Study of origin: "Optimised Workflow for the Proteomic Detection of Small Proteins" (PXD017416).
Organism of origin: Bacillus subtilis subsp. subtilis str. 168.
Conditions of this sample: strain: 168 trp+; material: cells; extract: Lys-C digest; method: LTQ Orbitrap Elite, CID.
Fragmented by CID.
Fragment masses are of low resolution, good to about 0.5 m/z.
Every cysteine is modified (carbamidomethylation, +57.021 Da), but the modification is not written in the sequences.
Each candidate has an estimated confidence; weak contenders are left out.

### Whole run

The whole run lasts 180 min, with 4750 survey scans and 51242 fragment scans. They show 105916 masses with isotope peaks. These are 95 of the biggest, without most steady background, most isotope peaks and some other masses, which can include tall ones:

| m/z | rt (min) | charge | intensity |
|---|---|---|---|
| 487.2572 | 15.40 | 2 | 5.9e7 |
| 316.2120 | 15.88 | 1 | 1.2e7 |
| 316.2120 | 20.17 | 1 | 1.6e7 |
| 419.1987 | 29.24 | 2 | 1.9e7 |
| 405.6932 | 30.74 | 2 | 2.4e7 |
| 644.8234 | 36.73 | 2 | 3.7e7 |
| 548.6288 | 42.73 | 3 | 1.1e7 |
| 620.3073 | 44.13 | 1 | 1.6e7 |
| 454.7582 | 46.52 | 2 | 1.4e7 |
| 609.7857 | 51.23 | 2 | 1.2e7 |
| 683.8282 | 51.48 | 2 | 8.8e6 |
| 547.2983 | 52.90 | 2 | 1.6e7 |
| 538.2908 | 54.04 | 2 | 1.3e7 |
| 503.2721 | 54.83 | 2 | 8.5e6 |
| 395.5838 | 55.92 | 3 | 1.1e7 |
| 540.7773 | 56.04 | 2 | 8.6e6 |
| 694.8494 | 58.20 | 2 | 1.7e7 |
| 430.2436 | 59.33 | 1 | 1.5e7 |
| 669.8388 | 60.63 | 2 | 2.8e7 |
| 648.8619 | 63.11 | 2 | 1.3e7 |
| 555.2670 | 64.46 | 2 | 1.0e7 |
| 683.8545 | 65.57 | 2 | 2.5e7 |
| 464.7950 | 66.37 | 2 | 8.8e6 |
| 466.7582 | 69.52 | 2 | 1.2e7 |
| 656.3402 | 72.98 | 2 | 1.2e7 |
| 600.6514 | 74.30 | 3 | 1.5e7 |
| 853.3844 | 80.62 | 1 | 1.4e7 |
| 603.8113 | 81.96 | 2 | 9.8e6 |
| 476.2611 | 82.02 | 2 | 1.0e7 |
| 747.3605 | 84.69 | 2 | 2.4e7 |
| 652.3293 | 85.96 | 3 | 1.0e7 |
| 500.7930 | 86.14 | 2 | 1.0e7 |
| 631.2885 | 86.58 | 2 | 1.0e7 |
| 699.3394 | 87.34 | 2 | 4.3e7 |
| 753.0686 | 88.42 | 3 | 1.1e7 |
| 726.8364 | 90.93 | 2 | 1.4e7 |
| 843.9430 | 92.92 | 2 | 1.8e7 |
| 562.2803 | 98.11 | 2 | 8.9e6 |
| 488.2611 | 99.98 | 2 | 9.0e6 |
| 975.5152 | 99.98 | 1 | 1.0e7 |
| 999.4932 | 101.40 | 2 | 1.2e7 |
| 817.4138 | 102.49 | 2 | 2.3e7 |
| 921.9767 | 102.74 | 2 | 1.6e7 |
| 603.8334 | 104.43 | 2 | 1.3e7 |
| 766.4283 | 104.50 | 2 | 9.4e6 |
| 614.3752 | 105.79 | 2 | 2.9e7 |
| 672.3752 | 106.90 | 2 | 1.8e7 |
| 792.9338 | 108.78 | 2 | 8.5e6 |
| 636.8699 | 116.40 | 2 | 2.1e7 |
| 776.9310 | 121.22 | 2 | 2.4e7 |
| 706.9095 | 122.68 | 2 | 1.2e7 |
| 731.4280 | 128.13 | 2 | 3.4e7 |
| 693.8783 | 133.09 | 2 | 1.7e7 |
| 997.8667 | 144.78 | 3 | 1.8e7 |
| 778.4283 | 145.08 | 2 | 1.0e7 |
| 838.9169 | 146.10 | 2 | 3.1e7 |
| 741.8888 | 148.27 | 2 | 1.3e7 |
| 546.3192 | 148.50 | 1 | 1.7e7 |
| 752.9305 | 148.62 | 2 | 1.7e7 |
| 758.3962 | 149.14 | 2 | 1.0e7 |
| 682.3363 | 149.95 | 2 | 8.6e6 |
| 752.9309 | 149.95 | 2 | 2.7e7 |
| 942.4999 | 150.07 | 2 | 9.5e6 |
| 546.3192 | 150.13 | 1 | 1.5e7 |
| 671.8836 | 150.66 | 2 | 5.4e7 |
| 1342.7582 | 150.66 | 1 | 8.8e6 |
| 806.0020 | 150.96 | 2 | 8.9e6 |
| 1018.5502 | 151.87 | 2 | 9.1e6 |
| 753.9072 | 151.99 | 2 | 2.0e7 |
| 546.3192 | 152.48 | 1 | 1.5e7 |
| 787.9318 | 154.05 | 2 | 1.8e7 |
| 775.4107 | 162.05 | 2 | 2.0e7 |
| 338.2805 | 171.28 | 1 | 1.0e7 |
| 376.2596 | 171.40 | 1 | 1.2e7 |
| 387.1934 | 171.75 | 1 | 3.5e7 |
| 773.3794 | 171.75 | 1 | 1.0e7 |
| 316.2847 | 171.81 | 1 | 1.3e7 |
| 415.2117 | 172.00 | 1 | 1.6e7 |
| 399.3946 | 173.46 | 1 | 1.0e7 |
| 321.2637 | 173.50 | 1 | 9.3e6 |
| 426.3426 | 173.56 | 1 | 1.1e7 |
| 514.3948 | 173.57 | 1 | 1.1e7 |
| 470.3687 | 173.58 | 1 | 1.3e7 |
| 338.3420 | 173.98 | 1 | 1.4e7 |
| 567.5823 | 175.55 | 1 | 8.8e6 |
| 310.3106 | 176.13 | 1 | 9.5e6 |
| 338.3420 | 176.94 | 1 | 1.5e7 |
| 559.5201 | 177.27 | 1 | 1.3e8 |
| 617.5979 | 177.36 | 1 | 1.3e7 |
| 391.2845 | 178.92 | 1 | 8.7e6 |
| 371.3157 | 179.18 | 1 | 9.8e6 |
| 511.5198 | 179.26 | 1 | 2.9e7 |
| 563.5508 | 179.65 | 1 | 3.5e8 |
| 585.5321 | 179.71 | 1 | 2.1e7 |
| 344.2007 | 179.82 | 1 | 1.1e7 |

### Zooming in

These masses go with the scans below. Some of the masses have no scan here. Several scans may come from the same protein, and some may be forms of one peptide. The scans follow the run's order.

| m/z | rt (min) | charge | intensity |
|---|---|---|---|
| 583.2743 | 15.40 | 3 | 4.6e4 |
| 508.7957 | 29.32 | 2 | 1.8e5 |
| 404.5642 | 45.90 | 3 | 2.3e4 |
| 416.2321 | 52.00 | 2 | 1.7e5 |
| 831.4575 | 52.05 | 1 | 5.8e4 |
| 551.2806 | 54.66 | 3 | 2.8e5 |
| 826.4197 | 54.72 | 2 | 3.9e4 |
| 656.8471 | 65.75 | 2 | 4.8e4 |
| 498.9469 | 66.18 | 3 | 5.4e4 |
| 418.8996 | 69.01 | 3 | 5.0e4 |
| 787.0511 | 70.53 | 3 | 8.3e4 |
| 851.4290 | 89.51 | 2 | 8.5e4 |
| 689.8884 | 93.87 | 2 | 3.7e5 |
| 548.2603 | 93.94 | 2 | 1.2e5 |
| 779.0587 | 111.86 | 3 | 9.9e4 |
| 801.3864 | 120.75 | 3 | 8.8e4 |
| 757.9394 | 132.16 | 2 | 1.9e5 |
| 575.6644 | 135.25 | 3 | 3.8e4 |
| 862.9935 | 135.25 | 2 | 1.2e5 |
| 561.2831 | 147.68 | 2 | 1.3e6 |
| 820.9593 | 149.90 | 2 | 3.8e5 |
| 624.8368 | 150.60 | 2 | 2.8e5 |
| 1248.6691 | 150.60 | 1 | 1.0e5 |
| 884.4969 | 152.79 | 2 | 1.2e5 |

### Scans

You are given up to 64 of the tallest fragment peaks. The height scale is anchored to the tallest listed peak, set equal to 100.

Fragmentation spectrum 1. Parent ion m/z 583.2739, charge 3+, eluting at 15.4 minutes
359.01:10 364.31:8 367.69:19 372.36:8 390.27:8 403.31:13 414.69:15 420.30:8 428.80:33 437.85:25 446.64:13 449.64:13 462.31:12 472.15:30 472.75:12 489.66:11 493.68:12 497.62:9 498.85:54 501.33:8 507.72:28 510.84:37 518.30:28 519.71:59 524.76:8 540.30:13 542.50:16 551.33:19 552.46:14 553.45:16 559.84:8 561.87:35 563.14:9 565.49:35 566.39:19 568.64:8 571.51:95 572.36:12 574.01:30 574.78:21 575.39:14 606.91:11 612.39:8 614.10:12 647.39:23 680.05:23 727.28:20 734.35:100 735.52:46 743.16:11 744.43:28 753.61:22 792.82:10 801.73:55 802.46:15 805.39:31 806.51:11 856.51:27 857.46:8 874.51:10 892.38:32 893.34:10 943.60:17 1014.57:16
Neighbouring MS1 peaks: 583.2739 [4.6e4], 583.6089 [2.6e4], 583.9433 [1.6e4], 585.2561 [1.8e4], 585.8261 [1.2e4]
Ranking:
1. IERVNDESASEQENK | 99%
Fragment ions:
ion	m/z
b6²⁺	364.31
y3	390.27
y7²⁺	403.31
b7²⁺	428.80
y8²⁺	446.64
b9-H2O²⁺	498.85
y4-NH3	501.33
b9²⁺	507.72
y4	518.30
b10²⁺	551.33
y10²⁺	568.64
b11-H2O²⁺	606.91
b5	612.39
y5	647.39
b12²⁺	680.05
y6	734.35
y6 iso1	735.52
b13²⁺ or y13-H2O²⁺	744.43
y13²⁺	753.61
b14²⁺	801.73
y7	805.39
y7 iso1	806.51
b7	856.51
b7 iso1	857.46
y8	892.38
y8 iso1	893.34
b9	1014.57

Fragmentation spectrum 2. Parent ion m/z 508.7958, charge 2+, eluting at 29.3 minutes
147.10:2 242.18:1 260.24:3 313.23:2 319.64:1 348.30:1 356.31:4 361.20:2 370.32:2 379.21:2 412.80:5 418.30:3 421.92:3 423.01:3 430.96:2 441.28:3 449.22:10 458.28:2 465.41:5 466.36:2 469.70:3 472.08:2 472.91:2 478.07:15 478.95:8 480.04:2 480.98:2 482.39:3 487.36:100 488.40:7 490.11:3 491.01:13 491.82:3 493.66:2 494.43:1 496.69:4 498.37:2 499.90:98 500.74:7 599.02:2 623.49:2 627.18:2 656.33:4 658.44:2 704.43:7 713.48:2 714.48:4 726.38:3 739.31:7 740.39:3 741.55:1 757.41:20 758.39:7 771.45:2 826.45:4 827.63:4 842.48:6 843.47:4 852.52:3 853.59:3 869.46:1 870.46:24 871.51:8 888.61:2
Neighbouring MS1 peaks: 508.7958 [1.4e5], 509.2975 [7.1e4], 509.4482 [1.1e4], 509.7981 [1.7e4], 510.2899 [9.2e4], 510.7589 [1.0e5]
Ranking:
1. [Carbamyl]-IRGAGTGTIK | 90%
Fragment ions:
ion	m/z
y1	147.10
y2	260.24
b2	313.23
y3	361.20
b3	370.32
y4	418.30
b4	441.28
b5	498.37
precursor-H2O²⁺	499.90
b7	656.33
y8	704.43
b8-H2O	739.31
b8	757.41
b8 iso1	758.39
b9-H2O	852.52
b9	870.46
b9 iso1	871.51

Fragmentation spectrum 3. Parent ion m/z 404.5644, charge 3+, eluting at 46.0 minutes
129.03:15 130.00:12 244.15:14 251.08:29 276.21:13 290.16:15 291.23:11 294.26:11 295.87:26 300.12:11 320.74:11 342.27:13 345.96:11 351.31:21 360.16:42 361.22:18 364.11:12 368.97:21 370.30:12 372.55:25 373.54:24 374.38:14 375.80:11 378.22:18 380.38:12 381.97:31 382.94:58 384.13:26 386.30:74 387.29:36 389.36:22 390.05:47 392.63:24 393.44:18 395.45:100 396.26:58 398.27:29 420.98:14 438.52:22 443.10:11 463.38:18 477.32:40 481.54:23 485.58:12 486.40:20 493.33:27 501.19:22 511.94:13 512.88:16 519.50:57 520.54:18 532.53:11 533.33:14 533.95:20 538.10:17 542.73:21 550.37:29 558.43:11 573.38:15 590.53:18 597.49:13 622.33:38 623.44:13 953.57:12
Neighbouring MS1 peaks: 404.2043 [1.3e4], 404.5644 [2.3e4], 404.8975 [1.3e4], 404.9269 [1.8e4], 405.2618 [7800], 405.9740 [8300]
Ranking:
1. HLIEEAFKPK | 99%
Fragment ions:
ion	m/z
y2	244.15
b2	251.08
y5²⁺	295.87
y6²⁺	360.16
b3	364.11
b7²⁺	420.98
y8²⁺	481.54
b4	493.33
y4	519.50
y4 iso1	520.54
b9²⁺	533.33
y9²⁺	538.10
y5	590.53
b5	622.33
b5 iso1	623.44

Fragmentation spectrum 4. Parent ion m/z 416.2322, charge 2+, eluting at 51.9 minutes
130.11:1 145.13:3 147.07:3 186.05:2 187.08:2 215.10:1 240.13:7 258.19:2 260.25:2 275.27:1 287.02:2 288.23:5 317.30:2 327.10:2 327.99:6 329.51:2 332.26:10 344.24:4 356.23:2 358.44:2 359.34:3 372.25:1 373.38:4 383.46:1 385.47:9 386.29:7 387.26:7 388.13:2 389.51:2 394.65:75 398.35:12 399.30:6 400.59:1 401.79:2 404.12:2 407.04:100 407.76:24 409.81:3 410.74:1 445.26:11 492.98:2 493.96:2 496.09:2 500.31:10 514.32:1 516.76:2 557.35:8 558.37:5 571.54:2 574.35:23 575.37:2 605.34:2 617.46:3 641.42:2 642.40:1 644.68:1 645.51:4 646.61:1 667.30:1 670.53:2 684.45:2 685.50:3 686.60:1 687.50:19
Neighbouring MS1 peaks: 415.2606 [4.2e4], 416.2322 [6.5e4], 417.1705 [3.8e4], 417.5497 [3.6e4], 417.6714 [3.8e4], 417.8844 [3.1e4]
Ranking:
1. [Carbamyl]-TIEIGQK | 90%
Fragment ions:
ion	m/z
b1	145.13
y1	147.07
b2-H2O	240.13
y3	332.26
y6²⁺	344.24
a3	359.34
b3	387.26
b3 iso1	388.13
precursor-H2O²⁺	407.04
y4	445.26
b4	500.31
y5	574.35
y5 iso1	575.37
b6	685.50
b6 iso1	686.60
y6	687.50

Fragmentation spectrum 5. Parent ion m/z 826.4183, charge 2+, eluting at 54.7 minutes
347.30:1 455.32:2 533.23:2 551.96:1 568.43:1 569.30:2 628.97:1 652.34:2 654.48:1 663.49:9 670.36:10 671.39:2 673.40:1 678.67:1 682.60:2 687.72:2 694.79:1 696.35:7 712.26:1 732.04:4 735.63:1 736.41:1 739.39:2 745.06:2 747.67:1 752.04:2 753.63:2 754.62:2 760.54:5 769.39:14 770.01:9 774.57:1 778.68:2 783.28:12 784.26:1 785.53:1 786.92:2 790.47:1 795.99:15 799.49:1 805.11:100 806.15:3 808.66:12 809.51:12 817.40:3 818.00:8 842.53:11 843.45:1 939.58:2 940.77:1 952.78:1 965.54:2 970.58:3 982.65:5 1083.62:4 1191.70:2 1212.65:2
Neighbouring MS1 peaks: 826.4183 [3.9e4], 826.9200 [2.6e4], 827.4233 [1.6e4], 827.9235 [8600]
Ranking:
1. [Carbamyl]-APDLELKGDHGETVK | 85%
Fragment ions:
ion	m/z
y12²⁺	663.49
y6	670.36
y6 iso1	671.39
y14-H2O²⁺	760.54
y14²⁺	769.39
precursor-H2O²⁺	817.40
y8	842.53
y8 iso1	843.45
y9	970.58
b9	982.65
y10	1083.62

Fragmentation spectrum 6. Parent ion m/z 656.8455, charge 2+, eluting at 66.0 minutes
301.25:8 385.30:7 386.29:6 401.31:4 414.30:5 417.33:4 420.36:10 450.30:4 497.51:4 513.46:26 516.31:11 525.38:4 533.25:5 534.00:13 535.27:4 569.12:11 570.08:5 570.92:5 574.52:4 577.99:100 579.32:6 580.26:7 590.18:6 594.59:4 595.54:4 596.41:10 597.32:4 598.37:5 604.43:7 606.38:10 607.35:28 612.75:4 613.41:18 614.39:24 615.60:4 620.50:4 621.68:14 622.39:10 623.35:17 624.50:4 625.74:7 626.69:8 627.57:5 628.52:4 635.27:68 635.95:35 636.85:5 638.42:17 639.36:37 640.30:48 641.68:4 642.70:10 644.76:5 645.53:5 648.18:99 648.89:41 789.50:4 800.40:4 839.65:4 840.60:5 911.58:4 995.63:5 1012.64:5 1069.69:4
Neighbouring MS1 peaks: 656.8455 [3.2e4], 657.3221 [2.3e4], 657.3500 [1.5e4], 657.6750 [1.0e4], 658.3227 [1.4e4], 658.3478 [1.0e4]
Ranking:
1. [Carbamyl]-DEGEGLRVIGPK | 70%
Fragment ions:
ion	m/z
y3	301.25
y4	414.30
y8²⁺	420.36
y5 or y10²⁺	513.46
y11²⁺	577.99
precursor-H2O²⁺	648.18
b7	800.40
y8	839.65
b9-NH3	995.63
b9	1012.64
b10	1069.69

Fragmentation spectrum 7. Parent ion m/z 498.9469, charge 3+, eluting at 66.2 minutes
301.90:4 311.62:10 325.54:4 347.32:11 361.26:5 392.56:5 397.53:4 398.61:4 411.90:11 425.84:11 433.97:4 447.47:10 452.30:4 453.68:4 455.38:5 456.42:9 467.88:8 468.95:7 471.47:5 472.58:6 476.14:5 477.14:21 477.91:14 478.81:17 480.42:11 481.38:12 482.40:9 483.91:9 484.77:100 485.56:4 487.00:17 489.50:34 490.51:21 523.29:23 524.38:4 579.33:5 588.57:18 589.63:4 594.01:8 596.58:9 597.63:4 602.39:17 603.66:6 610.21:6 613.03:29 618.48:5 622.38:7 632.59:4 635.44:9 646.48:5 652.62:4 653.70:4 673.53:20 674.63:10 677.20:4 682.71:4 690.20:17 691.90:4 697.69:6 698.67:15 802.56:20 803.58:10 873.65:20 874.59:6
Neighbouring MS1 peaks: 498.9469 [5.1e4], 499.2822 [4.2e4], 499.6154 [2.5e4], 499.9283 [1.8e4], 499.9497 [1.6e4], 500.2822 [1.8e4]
Ranking:
1. [Carbamyl]-VKDHVAEALQTLK | 70%
2. VK[Carbamyl]DHVAEALQTLK | 15%
Localization is not certain.
Fragment ions (top candidate):
ion	m/z
b6²⁺	347.32
y3	361.26
b7²⁺	411.90
b8²⁺	447.47
y4-H2O	471.47
y9²⁺	487.00
y4	489.50
b4	523.29
b4 iso1	524.38
y5	602.39
y11²⁺	613.03
b11²⁺	618.48
b5	622.38
y6	673.53
y6 iso1	674.63
y12²⁺	677.20
y7	802.56
y7 iso1	803.58
y8	873.65
y8 iso1	874.59

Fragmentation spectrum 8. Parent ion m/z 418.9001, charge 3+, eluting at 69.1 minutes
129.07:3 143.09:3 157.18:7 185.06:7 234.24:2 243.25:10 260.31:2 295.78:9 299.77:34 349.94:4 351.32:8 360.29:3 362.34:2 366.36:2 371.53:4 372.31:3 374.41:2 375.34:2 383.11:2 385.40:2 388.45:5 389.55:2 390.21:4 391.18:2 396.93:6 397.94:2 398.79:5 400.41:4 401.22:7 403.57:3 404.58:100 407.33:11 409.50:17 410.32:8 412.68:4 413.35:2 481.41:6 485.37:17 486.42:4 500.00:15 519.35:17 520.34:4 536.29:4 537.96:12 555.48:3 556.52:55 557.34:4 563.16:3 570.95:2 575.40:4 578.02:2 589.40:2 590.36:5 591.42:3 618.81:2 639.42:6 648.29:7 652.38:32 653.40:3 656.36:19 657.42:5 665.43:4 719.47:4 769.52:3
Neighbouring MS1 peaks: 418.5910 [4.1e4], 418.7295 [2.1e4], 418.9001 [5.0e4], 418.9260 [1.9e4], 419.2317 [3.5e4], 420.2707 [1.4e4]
Ranking:
1. [Carbamyl]-HLIEEAFKPK | 40%
Fragment ions:
ion	m/z
y5²⁺	295.78
b3	407.33
y4	519.35
y4 iso1	520.34
b4	536.29
y9²⁺	537.96
y5	590.36
b5	665.43
y6	719.47

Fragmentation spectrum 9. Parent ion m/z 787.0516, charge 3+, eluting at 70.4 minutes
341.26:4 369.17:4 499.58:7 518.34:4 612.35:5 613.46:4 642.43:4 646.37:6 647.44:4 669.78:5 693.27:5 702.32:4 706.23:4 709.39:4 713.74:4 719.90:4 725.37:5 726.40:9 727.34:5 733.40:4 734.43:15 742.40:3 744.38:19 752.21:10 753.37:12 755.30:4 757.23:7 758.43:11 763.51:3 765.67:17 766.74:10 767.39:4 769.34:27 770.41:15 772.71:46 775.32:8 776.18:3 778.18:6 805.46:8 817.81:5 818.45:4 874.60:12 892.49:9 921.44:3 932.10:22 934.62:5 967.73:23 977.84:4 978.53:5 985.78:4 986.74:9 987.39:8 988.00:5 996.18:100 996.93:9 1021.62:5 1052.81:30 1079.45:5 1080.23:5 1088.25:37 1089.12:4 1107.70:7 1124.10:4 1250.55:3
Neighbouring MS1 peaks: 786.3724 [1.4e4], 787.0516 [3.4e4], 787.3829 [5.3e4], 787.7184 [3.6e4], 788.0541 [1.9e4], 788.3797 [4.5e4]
Relative to scan 1, the neutral mass is about 611.33 Da heavier. Recurring here: that scan's y4, y6, y7, y8 and y13²⁺. Shifted by that mass, divided by the ion's charge: that scan's b12²⁺ to 985.78 (b19²⁺ here), y10²⁺ to 874.60 (y15²⁺ here).
Ranking:
1. LAALGADIERVNDESASEQENK | 99%
Fragment ions:
ion	m/z
y4	518.34
y6	734.43
y13-H2O²⁺	744.38
y13²⁺	753.37
b15-H2O²⁺ or b15-NH3²⁺	769.34
b15²⁺	778.18
y7	805.46
y15²⁺	874.60
y8	892.49
y16²⁺	932.10
y17²⁺	967.73
b19²⁺	985.78
y18²⁺	996.18
y9	1021.62
y19²⁺	1052.81
y20²⁺	1088.25
y11	1250.55

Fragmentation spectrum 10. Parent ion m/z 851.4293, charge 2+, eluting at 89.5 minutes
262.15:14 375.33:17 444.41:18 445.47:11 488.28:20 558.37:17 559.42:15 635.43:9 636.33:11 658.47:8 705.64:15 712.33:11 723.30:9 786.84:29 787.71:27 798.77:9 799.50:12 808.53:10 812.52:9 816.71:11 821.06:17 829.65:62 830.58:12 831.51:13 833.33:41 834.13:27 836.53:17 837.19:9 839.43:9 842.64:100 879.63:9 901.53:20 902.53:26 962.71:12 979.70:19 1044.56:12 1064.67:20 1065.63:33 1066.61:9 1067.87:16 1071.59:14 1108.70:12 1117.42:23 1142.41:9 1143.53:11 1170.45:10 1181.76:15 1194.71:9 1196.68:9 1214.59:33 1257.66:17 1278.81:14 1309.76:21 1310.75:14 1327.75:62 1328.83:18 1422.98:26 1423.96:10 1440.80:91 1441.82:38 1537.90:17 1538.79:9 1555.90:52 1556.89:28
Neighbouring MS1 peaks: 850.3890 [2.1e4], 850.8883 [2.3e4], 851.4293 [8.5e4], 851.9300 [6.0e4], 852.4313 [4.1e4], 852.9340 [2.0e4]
Ranking:
1. EYMGIERSTFLIDK | 99%
Fragment ions:
ion	m/z
y2	262.15
y3	375.33
y4	488.28
y5	635.43
y12²⁺	705.64
b6	723.30
precursor-H2O²⁺	842.64
b7	879.63
y8-NH3	962.71
y8	979.70
y9	1108.70
b10-H2O	1196.68
b10	1214.59
y11	1278.81
b11-H2O	1309.76
b11-H2O iso1	1310.75
b11	1327.75
b11 iso1	1328.83
b12	1440.80
b12 iso1	1441.82
b13-H2O	1537.90
b13	1555.90
b13 iso1	1556.89

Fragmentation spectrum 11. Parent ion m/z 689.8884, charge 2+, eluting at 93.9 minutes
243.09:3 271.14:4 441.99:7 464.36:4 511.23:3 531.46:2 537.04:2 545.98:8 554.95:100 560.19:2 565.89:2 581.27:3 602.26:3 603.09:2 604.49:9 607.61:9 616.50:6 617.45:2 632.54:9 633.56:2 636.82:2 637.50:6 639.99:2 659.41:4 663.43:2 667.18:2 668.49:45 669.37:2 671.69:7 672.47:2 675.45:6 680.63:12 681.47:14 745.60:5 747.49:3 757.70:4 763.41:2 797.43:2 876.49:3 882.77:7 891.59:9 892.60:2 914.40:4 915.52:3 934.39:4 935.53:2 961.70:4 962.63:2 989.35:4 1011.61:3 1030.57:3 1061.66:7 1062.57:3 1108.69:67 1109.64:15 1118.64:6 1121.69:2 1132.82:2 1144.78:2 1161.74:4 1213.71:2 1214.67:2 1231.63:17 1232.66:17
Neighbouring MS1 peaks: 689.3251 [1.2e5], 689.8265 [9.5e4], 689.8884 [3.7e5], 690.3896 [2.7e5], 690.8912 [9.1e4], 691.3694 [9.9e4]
Ranking:
1. [Carbamyl]-GAVPEHLTSLIAK | 80%
Fragment ions:
ion	m/z
b3	271.14
y8²⁺	441.99
y5	531.46
y10²⁺	554.95
y11²⁺	604.49
b6-H2O	616.50
b6-H2O iso1	617.45
y6	632.54
y6 iso1	633.56
y7	745.60
b7	747.49
y8	882.77
b9	935.53
y9	1011.61
b10-H2O	1030.57
y10	1108.69
y10 iso1	1109.64
b11	1161.74

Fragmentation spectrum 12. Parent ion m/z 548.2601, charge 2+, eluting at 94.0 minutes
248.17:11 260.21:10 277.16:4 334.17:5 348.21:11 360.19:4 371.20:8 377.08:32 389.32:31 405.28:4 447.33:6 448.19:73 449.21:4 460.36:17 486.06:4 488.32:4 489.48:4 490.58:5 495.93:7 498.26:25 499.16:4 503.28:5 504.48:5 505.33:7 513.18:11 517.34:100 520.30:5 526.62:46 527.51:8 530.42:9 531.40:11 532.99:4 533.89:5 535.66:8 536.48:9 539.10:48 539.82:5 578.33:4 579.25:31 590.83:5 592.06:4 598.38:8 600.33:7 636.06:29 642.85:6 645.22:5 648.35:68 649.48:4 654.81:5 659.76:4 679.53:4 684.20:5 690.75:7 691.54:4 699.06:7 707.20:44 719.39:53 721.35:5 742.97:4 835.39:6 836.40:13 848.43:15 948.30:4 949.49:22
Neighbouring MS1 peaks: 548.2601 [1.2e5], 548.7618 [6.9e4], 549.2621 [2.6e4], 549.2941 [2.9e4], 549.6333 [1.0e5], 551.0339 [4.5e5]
Ranking:
1. [Carbamyl]-GFEAMGAEIK | 90%
Fragment ions:
ion	m/z
b2	248.17
y2	260.21
y3-H2O	371.20
b3	377.08
y3	389.32
b4	448.19
b4 iso1	449.21
y4	460.36
y9²⁺	498.26
y5	517.34
precursor-H2O²⁺	539.10
b5	579.25
b6	636.06
y6	648.35
y6 iso1	649.48
b7	707.20
y7	719.39
b8	836.40
y8	848.43
b9	949.49

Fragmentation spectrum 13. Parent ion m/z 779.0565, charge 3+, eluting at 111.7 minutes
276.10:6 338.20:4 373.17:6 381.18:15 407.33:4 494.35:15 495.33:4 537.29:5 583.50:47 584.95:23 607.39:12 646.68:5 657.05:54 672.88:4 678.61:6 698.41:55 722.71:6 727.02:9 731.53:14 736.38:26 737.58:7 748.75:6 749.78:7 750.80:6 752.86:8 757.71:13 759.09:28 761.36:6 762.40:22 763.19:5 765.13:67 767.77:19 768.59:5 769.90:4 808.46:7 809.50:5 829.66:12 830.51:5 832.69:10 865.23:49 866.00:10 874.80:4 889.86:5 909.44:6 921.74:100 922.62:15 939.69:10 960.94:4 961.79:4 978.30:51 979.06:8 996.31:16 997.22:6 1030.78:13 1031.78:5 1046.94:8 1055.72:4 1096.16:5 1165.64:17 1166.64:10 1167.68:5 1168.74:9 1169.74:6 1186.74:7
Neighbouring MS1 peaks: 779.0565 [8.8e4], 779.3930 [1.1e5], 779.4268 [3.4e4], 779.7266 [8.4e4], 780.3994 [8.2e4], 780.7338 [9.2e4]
Ranking:
1. [Carbamyl]-TVHLIADSATDLPRSYFEEK | 75%
Fragment ions:
ion	m/z
y2	276.10
b3	381.18
b4	494.35
b4 iso1	495.33
b5	607.39
b6	678.61
y18³⁺ or y5-NH3	698.41
b14²⁺	767.77
y14²⁺	829.66
y15²⁺	865.23
y16²⁺	921.74
y17²⁺	978.30
b18²⁺	1030.78
y18²⁺	1046.94
y8	1055.72
y19²⁺	1096.16
y9	1168.74
y9 iso1	1169.74

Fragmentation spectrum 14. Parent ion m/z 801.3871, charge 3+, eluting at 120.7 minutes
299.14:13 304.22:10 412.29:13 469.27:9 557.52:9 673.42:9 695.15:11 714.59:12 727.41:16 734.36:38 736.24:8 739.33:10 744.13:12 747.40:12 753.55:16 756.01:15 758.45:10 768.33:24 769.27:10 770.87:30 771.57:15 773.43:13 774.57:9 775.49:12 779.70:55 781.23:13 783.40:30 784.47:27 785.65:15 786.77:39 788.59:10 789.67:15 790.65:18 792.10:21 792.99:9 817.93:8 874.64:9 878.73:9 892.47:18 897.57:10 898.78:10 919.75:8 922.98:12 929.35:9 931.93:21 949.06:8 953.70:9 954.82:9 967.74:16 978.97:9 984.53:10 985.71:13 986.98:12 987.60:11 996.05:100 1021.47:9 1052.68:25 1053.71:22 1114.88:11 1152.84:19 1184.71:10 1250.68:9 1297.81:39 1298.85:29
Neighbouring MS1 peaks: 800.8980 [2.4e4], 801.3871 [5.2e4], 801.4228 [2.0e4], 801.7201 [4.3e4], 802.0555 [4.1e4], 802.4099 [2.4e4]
Relative to scan 9, the neutral mass is about 43.01 Da heavier. The peaks in common include scan 9's y9, y11, y13²⁺, y15²⁺, y16²⁺, y17²⁺, y18²⁺ and y19²⁺.
Ranking:
1. [Carbamyl]-LAALGADIERVNDESASEQENK | 90%
Fragment ions:
ion	m/z
b3	299.14
b4	412.29
b5	469.27
y6	734.36
y13²⁺	753.55
b14²⁺	756.01
b8	768.33
b8 iso1	769.27
b15-H2O²⁺	790.65
y14²⁺	817.93
y15²⁺	874.64
b17²⁺	878.73
y8	892.47
b9	897.57
y16²⁺	931.93
y17²⁺	967.74
y18²⁺	996.05
y9	1021.47
y19²⁺	1052.68
b11	1152.84
y11	1250.68

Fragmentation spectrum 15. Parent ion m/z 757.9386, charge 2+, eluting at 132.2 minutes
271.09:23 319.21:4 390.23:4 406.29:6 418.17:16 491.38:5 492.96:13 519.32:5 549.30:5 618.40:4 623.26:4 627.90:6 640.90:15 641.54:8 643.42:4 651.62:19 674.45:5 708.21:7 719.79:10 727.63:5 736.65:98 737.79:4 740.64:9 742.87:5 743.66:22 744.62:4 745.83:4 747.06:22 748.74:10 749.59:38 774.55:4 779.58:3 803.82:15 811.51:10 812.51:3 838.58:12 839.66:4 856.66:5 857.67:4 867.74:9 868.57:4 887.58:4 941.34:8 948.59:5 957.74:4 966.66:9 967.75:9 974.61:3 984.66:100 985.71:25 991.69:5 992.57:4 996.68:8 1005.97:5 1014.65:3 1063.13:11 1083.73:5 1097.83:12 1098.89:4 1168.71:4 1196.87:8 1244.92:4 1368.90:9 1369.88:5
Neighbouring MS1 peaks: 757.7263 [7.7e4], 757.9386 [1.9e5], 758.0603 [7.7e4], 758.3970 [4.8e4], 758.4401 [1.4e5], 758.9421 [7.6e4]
Ranking:
1. [Carbamyl]-GIGFIPLRVSLGDK | 90%
Fragment ions:
ion	m/z
b3	271.09
y3	319.21
a4	390.23
b4	418.17
y9²⁺	492.96
y5	519.32
y6	618.40
y12²⁺	651.62
y13²⁺	708.21
y7	774.55
y8	887.58
y9-H2O	966.66
y9	984.66
y9 iso1	985.71
b9	996.68
b10	1083.73
y10	1097.83
y10 iso1	1098.89
a11	1168.71
b11	1196.87
y11	1244.92
b13	1368.90
b13 iso1	1369.88

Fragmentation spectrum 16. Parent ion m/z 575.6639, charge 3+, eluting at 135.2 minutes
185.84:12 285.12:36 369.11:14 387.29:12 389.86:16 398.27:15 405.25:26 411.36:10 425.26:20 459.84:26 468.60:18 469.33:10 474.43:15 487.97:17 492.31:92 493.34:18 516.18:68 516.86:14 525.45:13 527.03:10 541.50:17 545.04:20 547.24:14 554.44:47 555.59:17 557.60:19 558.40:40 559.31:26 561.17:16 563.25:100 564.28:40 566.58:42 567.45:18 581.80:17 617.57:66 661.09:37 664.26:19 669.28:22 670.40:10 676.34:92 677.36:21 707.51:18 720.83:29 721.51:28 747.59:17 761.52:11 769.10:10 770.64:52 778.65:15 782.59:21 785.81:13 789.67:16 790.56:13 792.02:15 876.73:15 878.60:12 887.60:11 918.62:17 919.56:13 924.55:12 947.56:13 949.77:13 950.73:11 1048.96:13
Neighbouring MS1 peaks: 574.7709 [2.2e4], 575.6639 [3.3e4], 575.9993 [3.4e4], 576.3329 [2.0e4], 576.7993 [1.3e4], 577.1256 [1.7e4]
Ranking:
1. NAVLPVIAASLLASEEK | 99%
Fragment ions:
ion	m/z
b3	285.12
b8²⁺	389.86
b4	398.27
y3	405.25
b9²⁺	425.26
b10-H2O²⁺	459.84
y9²⁺	474.43
y4	492.31
y4 iso1	493.34
b11²⁺	525.45
y5	563.25
y5 iso1	564.28
y11²⁺	566.58
b12²⁺	581.80
b13²⁺	617.57
b14²⁺	661.09
y6	676.34
y6 iso1	677.36
b7	707.51
y14²⁺	720.83
y15²⁺	770.64
y9	947.56

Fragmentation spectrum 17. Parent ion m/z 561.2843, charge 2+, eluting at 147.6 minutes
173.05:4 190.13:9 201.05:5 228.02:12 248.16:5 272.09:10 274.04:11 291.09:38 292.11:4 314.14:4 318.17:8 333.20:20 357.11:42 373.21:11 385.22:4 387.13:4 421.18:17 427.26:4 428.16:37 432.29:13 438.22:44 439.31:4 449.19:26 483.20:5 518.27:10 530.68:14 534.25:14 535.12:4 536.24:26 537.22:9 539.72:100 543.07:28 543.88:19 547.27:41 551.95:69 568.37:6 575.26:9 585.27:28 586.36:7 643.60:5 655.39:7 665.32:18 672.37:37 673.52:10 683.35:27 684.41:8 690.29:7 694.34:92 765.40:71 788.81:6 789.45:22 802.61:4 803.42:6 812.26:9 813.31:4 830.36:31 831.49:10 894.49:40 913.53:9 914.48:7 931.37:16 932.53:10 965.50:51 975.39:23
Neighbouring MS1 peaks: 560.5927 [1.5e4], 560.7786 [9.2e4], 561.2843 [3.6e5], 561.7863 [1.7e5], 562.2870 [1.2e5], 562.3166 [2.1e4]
Ranking:
1. [Carbamyl]-LAEAFDVWK | 90%
Fragment ions:
ion	m/z
b2	228.02
y2	333.20
b3	357.11
b4	428.16
y3	432.29
y8²⁺	483.20
y4	547.27
precursor-H2O²⁺	551.95
b5	575.26
b6-H2O	672.37
b6-H2O iso1	673.52
b6	690.29
y5	694.34
y6	765.40
b7	789.45
y7	894.49
y8	965.50
b8	975.39

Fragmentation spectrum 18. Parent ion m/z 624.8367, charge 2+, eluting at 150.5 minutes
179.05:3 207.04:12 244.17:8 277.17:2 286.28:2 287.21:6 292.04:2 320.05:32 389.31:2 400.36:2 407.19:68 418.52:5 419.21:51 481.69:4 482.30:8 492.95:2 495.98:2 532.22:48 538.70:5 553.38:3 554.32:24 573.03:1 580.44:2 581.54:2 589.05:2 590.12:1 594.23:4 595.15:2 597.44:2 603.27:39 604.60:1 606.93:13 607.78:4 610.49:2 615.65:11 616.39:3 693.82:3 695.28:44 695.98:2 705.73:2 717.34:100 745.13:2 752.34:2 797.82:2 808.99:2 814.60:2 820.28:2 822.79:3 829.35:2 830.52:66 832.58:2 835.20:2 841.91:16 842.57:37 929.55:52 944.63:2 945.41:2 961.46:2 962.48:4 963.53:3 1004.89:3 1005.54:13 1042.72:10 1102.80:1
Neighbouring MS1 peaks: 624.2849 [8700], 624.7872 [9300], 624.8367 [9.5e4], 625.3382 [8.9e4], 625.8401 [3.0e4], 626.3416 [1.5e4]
Ranking:
1. [Carbamyl]-YIVLYFYPK | 90%
Fragment ions:
ion	m/z
a1	179.05
b1	207.04
y2	244.17
b2	320.05
y3-H2O	389.31
y3	407.19
b3	419.21
b4	532.22
y4	554.32
precursor-H2O²⁺	615.65
b5	695.28
y5	717.34
y6	830.52
b6	842.57
y7	929.55
b7	1005.54
y8	1042.72

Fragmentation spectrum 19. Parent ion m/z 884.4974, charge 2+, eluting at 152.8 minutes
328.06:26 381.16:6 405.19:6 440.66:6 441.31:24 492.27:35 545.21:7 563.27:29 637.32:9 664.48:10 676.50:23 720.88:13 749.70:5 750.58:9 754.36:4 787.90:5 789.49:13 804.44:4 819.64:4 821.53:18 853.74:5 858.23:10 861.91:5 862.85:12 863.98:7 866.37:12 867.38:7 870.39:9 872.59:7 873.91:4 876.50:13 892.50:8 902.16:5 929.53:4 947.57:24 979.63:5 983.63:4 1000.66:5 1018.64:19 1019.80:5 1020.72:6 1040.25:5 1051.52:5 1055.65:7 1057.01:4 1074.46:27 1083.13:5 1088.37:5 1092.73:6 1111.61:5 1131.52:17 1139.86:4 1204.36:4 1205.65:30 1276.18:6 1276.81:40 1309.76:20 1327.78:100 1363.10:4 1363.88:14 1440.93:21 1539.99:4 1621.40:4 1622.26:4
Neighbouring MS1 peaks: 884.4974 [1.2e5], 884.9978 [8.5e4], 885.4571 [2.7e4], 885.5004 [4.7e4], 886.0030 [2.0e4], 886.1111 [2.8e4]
Relative to scan 16, this peptide measures about 43.01 Da heavier. Shared peaks include that scan's y3, y4, y5, y6, y9 and y14²⁺. Shifted by that mass: scan 16's b3 to 328.06, b4 to 441.31, b7 to 750.58.
Ranking:
1. [Carbamyl]-NAVLPVIAASLLASEEK | 90%
Fragment ions:
ion	m/z
b3	328.06
y3	405.19
b4	441.31
y4	492.27
y5-H2O	545.21
y5	563.27
b6	637.32
y13²⁺	664.48
y6	676.50
y14²⁺	720.88
b7	750.58
y7	789.49
b8-NH3	804.44
b8	821.53
y8	876.50
b9	892.50
y9-H2O	929.53
y9	947.57
b10	979.63
y10-H2O	1000.66
y10	1018.64
y10 iso1	1019.80
b11	1092.73
y11	1131.52
b12	1205.65
b13	1276.81
y13-H2O	1309.76
y13	1327.78
b14	1363.88
y14	1440.93
y15	1539.99

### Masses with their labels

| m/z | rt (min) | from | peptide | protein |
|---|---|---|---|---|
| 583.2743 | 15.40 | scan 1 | IERVNDESASEQENK | murAA |
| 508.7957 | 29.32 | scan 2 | [Carbamyl]-IRGAGTGTIK | murAA |
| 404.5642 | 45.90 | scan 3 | HLIEEAFKPK | yitS |
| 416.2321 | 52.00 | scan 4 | [Carbamyl]-TIEIGQK | ygaF |
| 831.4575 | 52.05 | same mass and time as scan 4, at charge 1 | [Carbamyl]-TIEIGQK | ygaF |
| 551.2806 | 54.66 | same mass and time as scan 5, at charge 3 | [Carbamyl]-APDLELKGDHGETVK | ygaF |
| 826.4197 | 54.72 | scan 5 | [Carbamyl]-APDLELKGDHGETVK | ygaF |
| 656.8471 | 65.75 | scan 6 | [Carbamyl]-DEGEGLRVIGPK (uncertain) | murAA, if the peptide is right |
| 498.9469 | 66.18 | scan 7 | [Carbamyl]-VKDHVAEALQTLK (site uncertain) | ygaF |
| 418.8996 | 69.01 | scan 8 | [Carbamyl]-HLIEEAFKPK (only a guess) | yitS, if the peptide is right |
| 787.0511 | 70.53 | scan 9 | LAALGADIERVNDESASEQENK | murAA |
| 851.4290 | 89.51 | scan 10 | EYMGIERSTFLIDK | ygaF |
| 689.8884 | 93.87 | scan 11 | [Carbamyl]-GAVPEHLTSLIAK (uncertain) | murAA, if the peptide is right |
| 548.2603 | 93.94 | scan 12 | [Carbamyl]-GFEAMGAEIK | murAA |
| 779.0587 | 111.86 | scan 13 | [Carbamyl]-TVHLIADSATDLPRSYFEEK (uncertain) | yitS, if the peptide is right |
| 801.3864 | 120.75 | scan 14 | [Carbamyl]-LAALGADIERVNDESASEQENK | murAA |
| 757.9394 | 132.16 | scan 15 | [Carbamyl]-GIGFIPLRVSLGDK | yitS |
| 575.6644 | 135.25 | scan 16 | NAVLPVIAASLLASEEK | murAA |
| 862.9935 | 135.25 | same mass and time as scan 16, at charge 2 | NAVLPVIAASLLASEEK | murAA |
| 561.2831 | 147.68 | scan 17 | [Carbamyl]-LAEAFDVWK | ygaF |
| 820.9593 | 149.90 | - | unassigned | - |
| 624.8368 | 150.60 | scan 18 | [Carbamyl]-YIVLYFYPK | ygaF |
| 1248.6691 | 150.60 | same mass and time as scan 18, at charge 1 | [Carbamyl]-YIVLYFYPK | ygaF |
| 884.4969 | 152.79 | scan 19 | [Carbamyl]-NAVLPVIAASLLASEEK | murAA |

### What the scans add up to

- Scans 1, 2, 9, 12, 14, 16 and 19: 5 peptides of UDP-N-acetylglucosamine 1-carboxyvinyltransferase 1 (murAA, P70965). These scans cover residues 23-39, 130-139, 207-216 and 407-428 of its 436 residues. Scans 6 and 11 may belong here too.
- Scans 3 and 15: 2 peptides of DegV domain-containing protein YitS (yitS, P70945). These scans cover residues 22-35 and 247-256 of its 283 residues. Scans 8 and 13 may belong here too.
- Scans 4, 5, 7, 10, 17 and 18: 6 peptides of Peroxiredoxin Bcp (ygaF, Q796Y8). These scans cover residues 2-23, 31-39, 98-106, 114-127 and 140-152 of its 157 residues.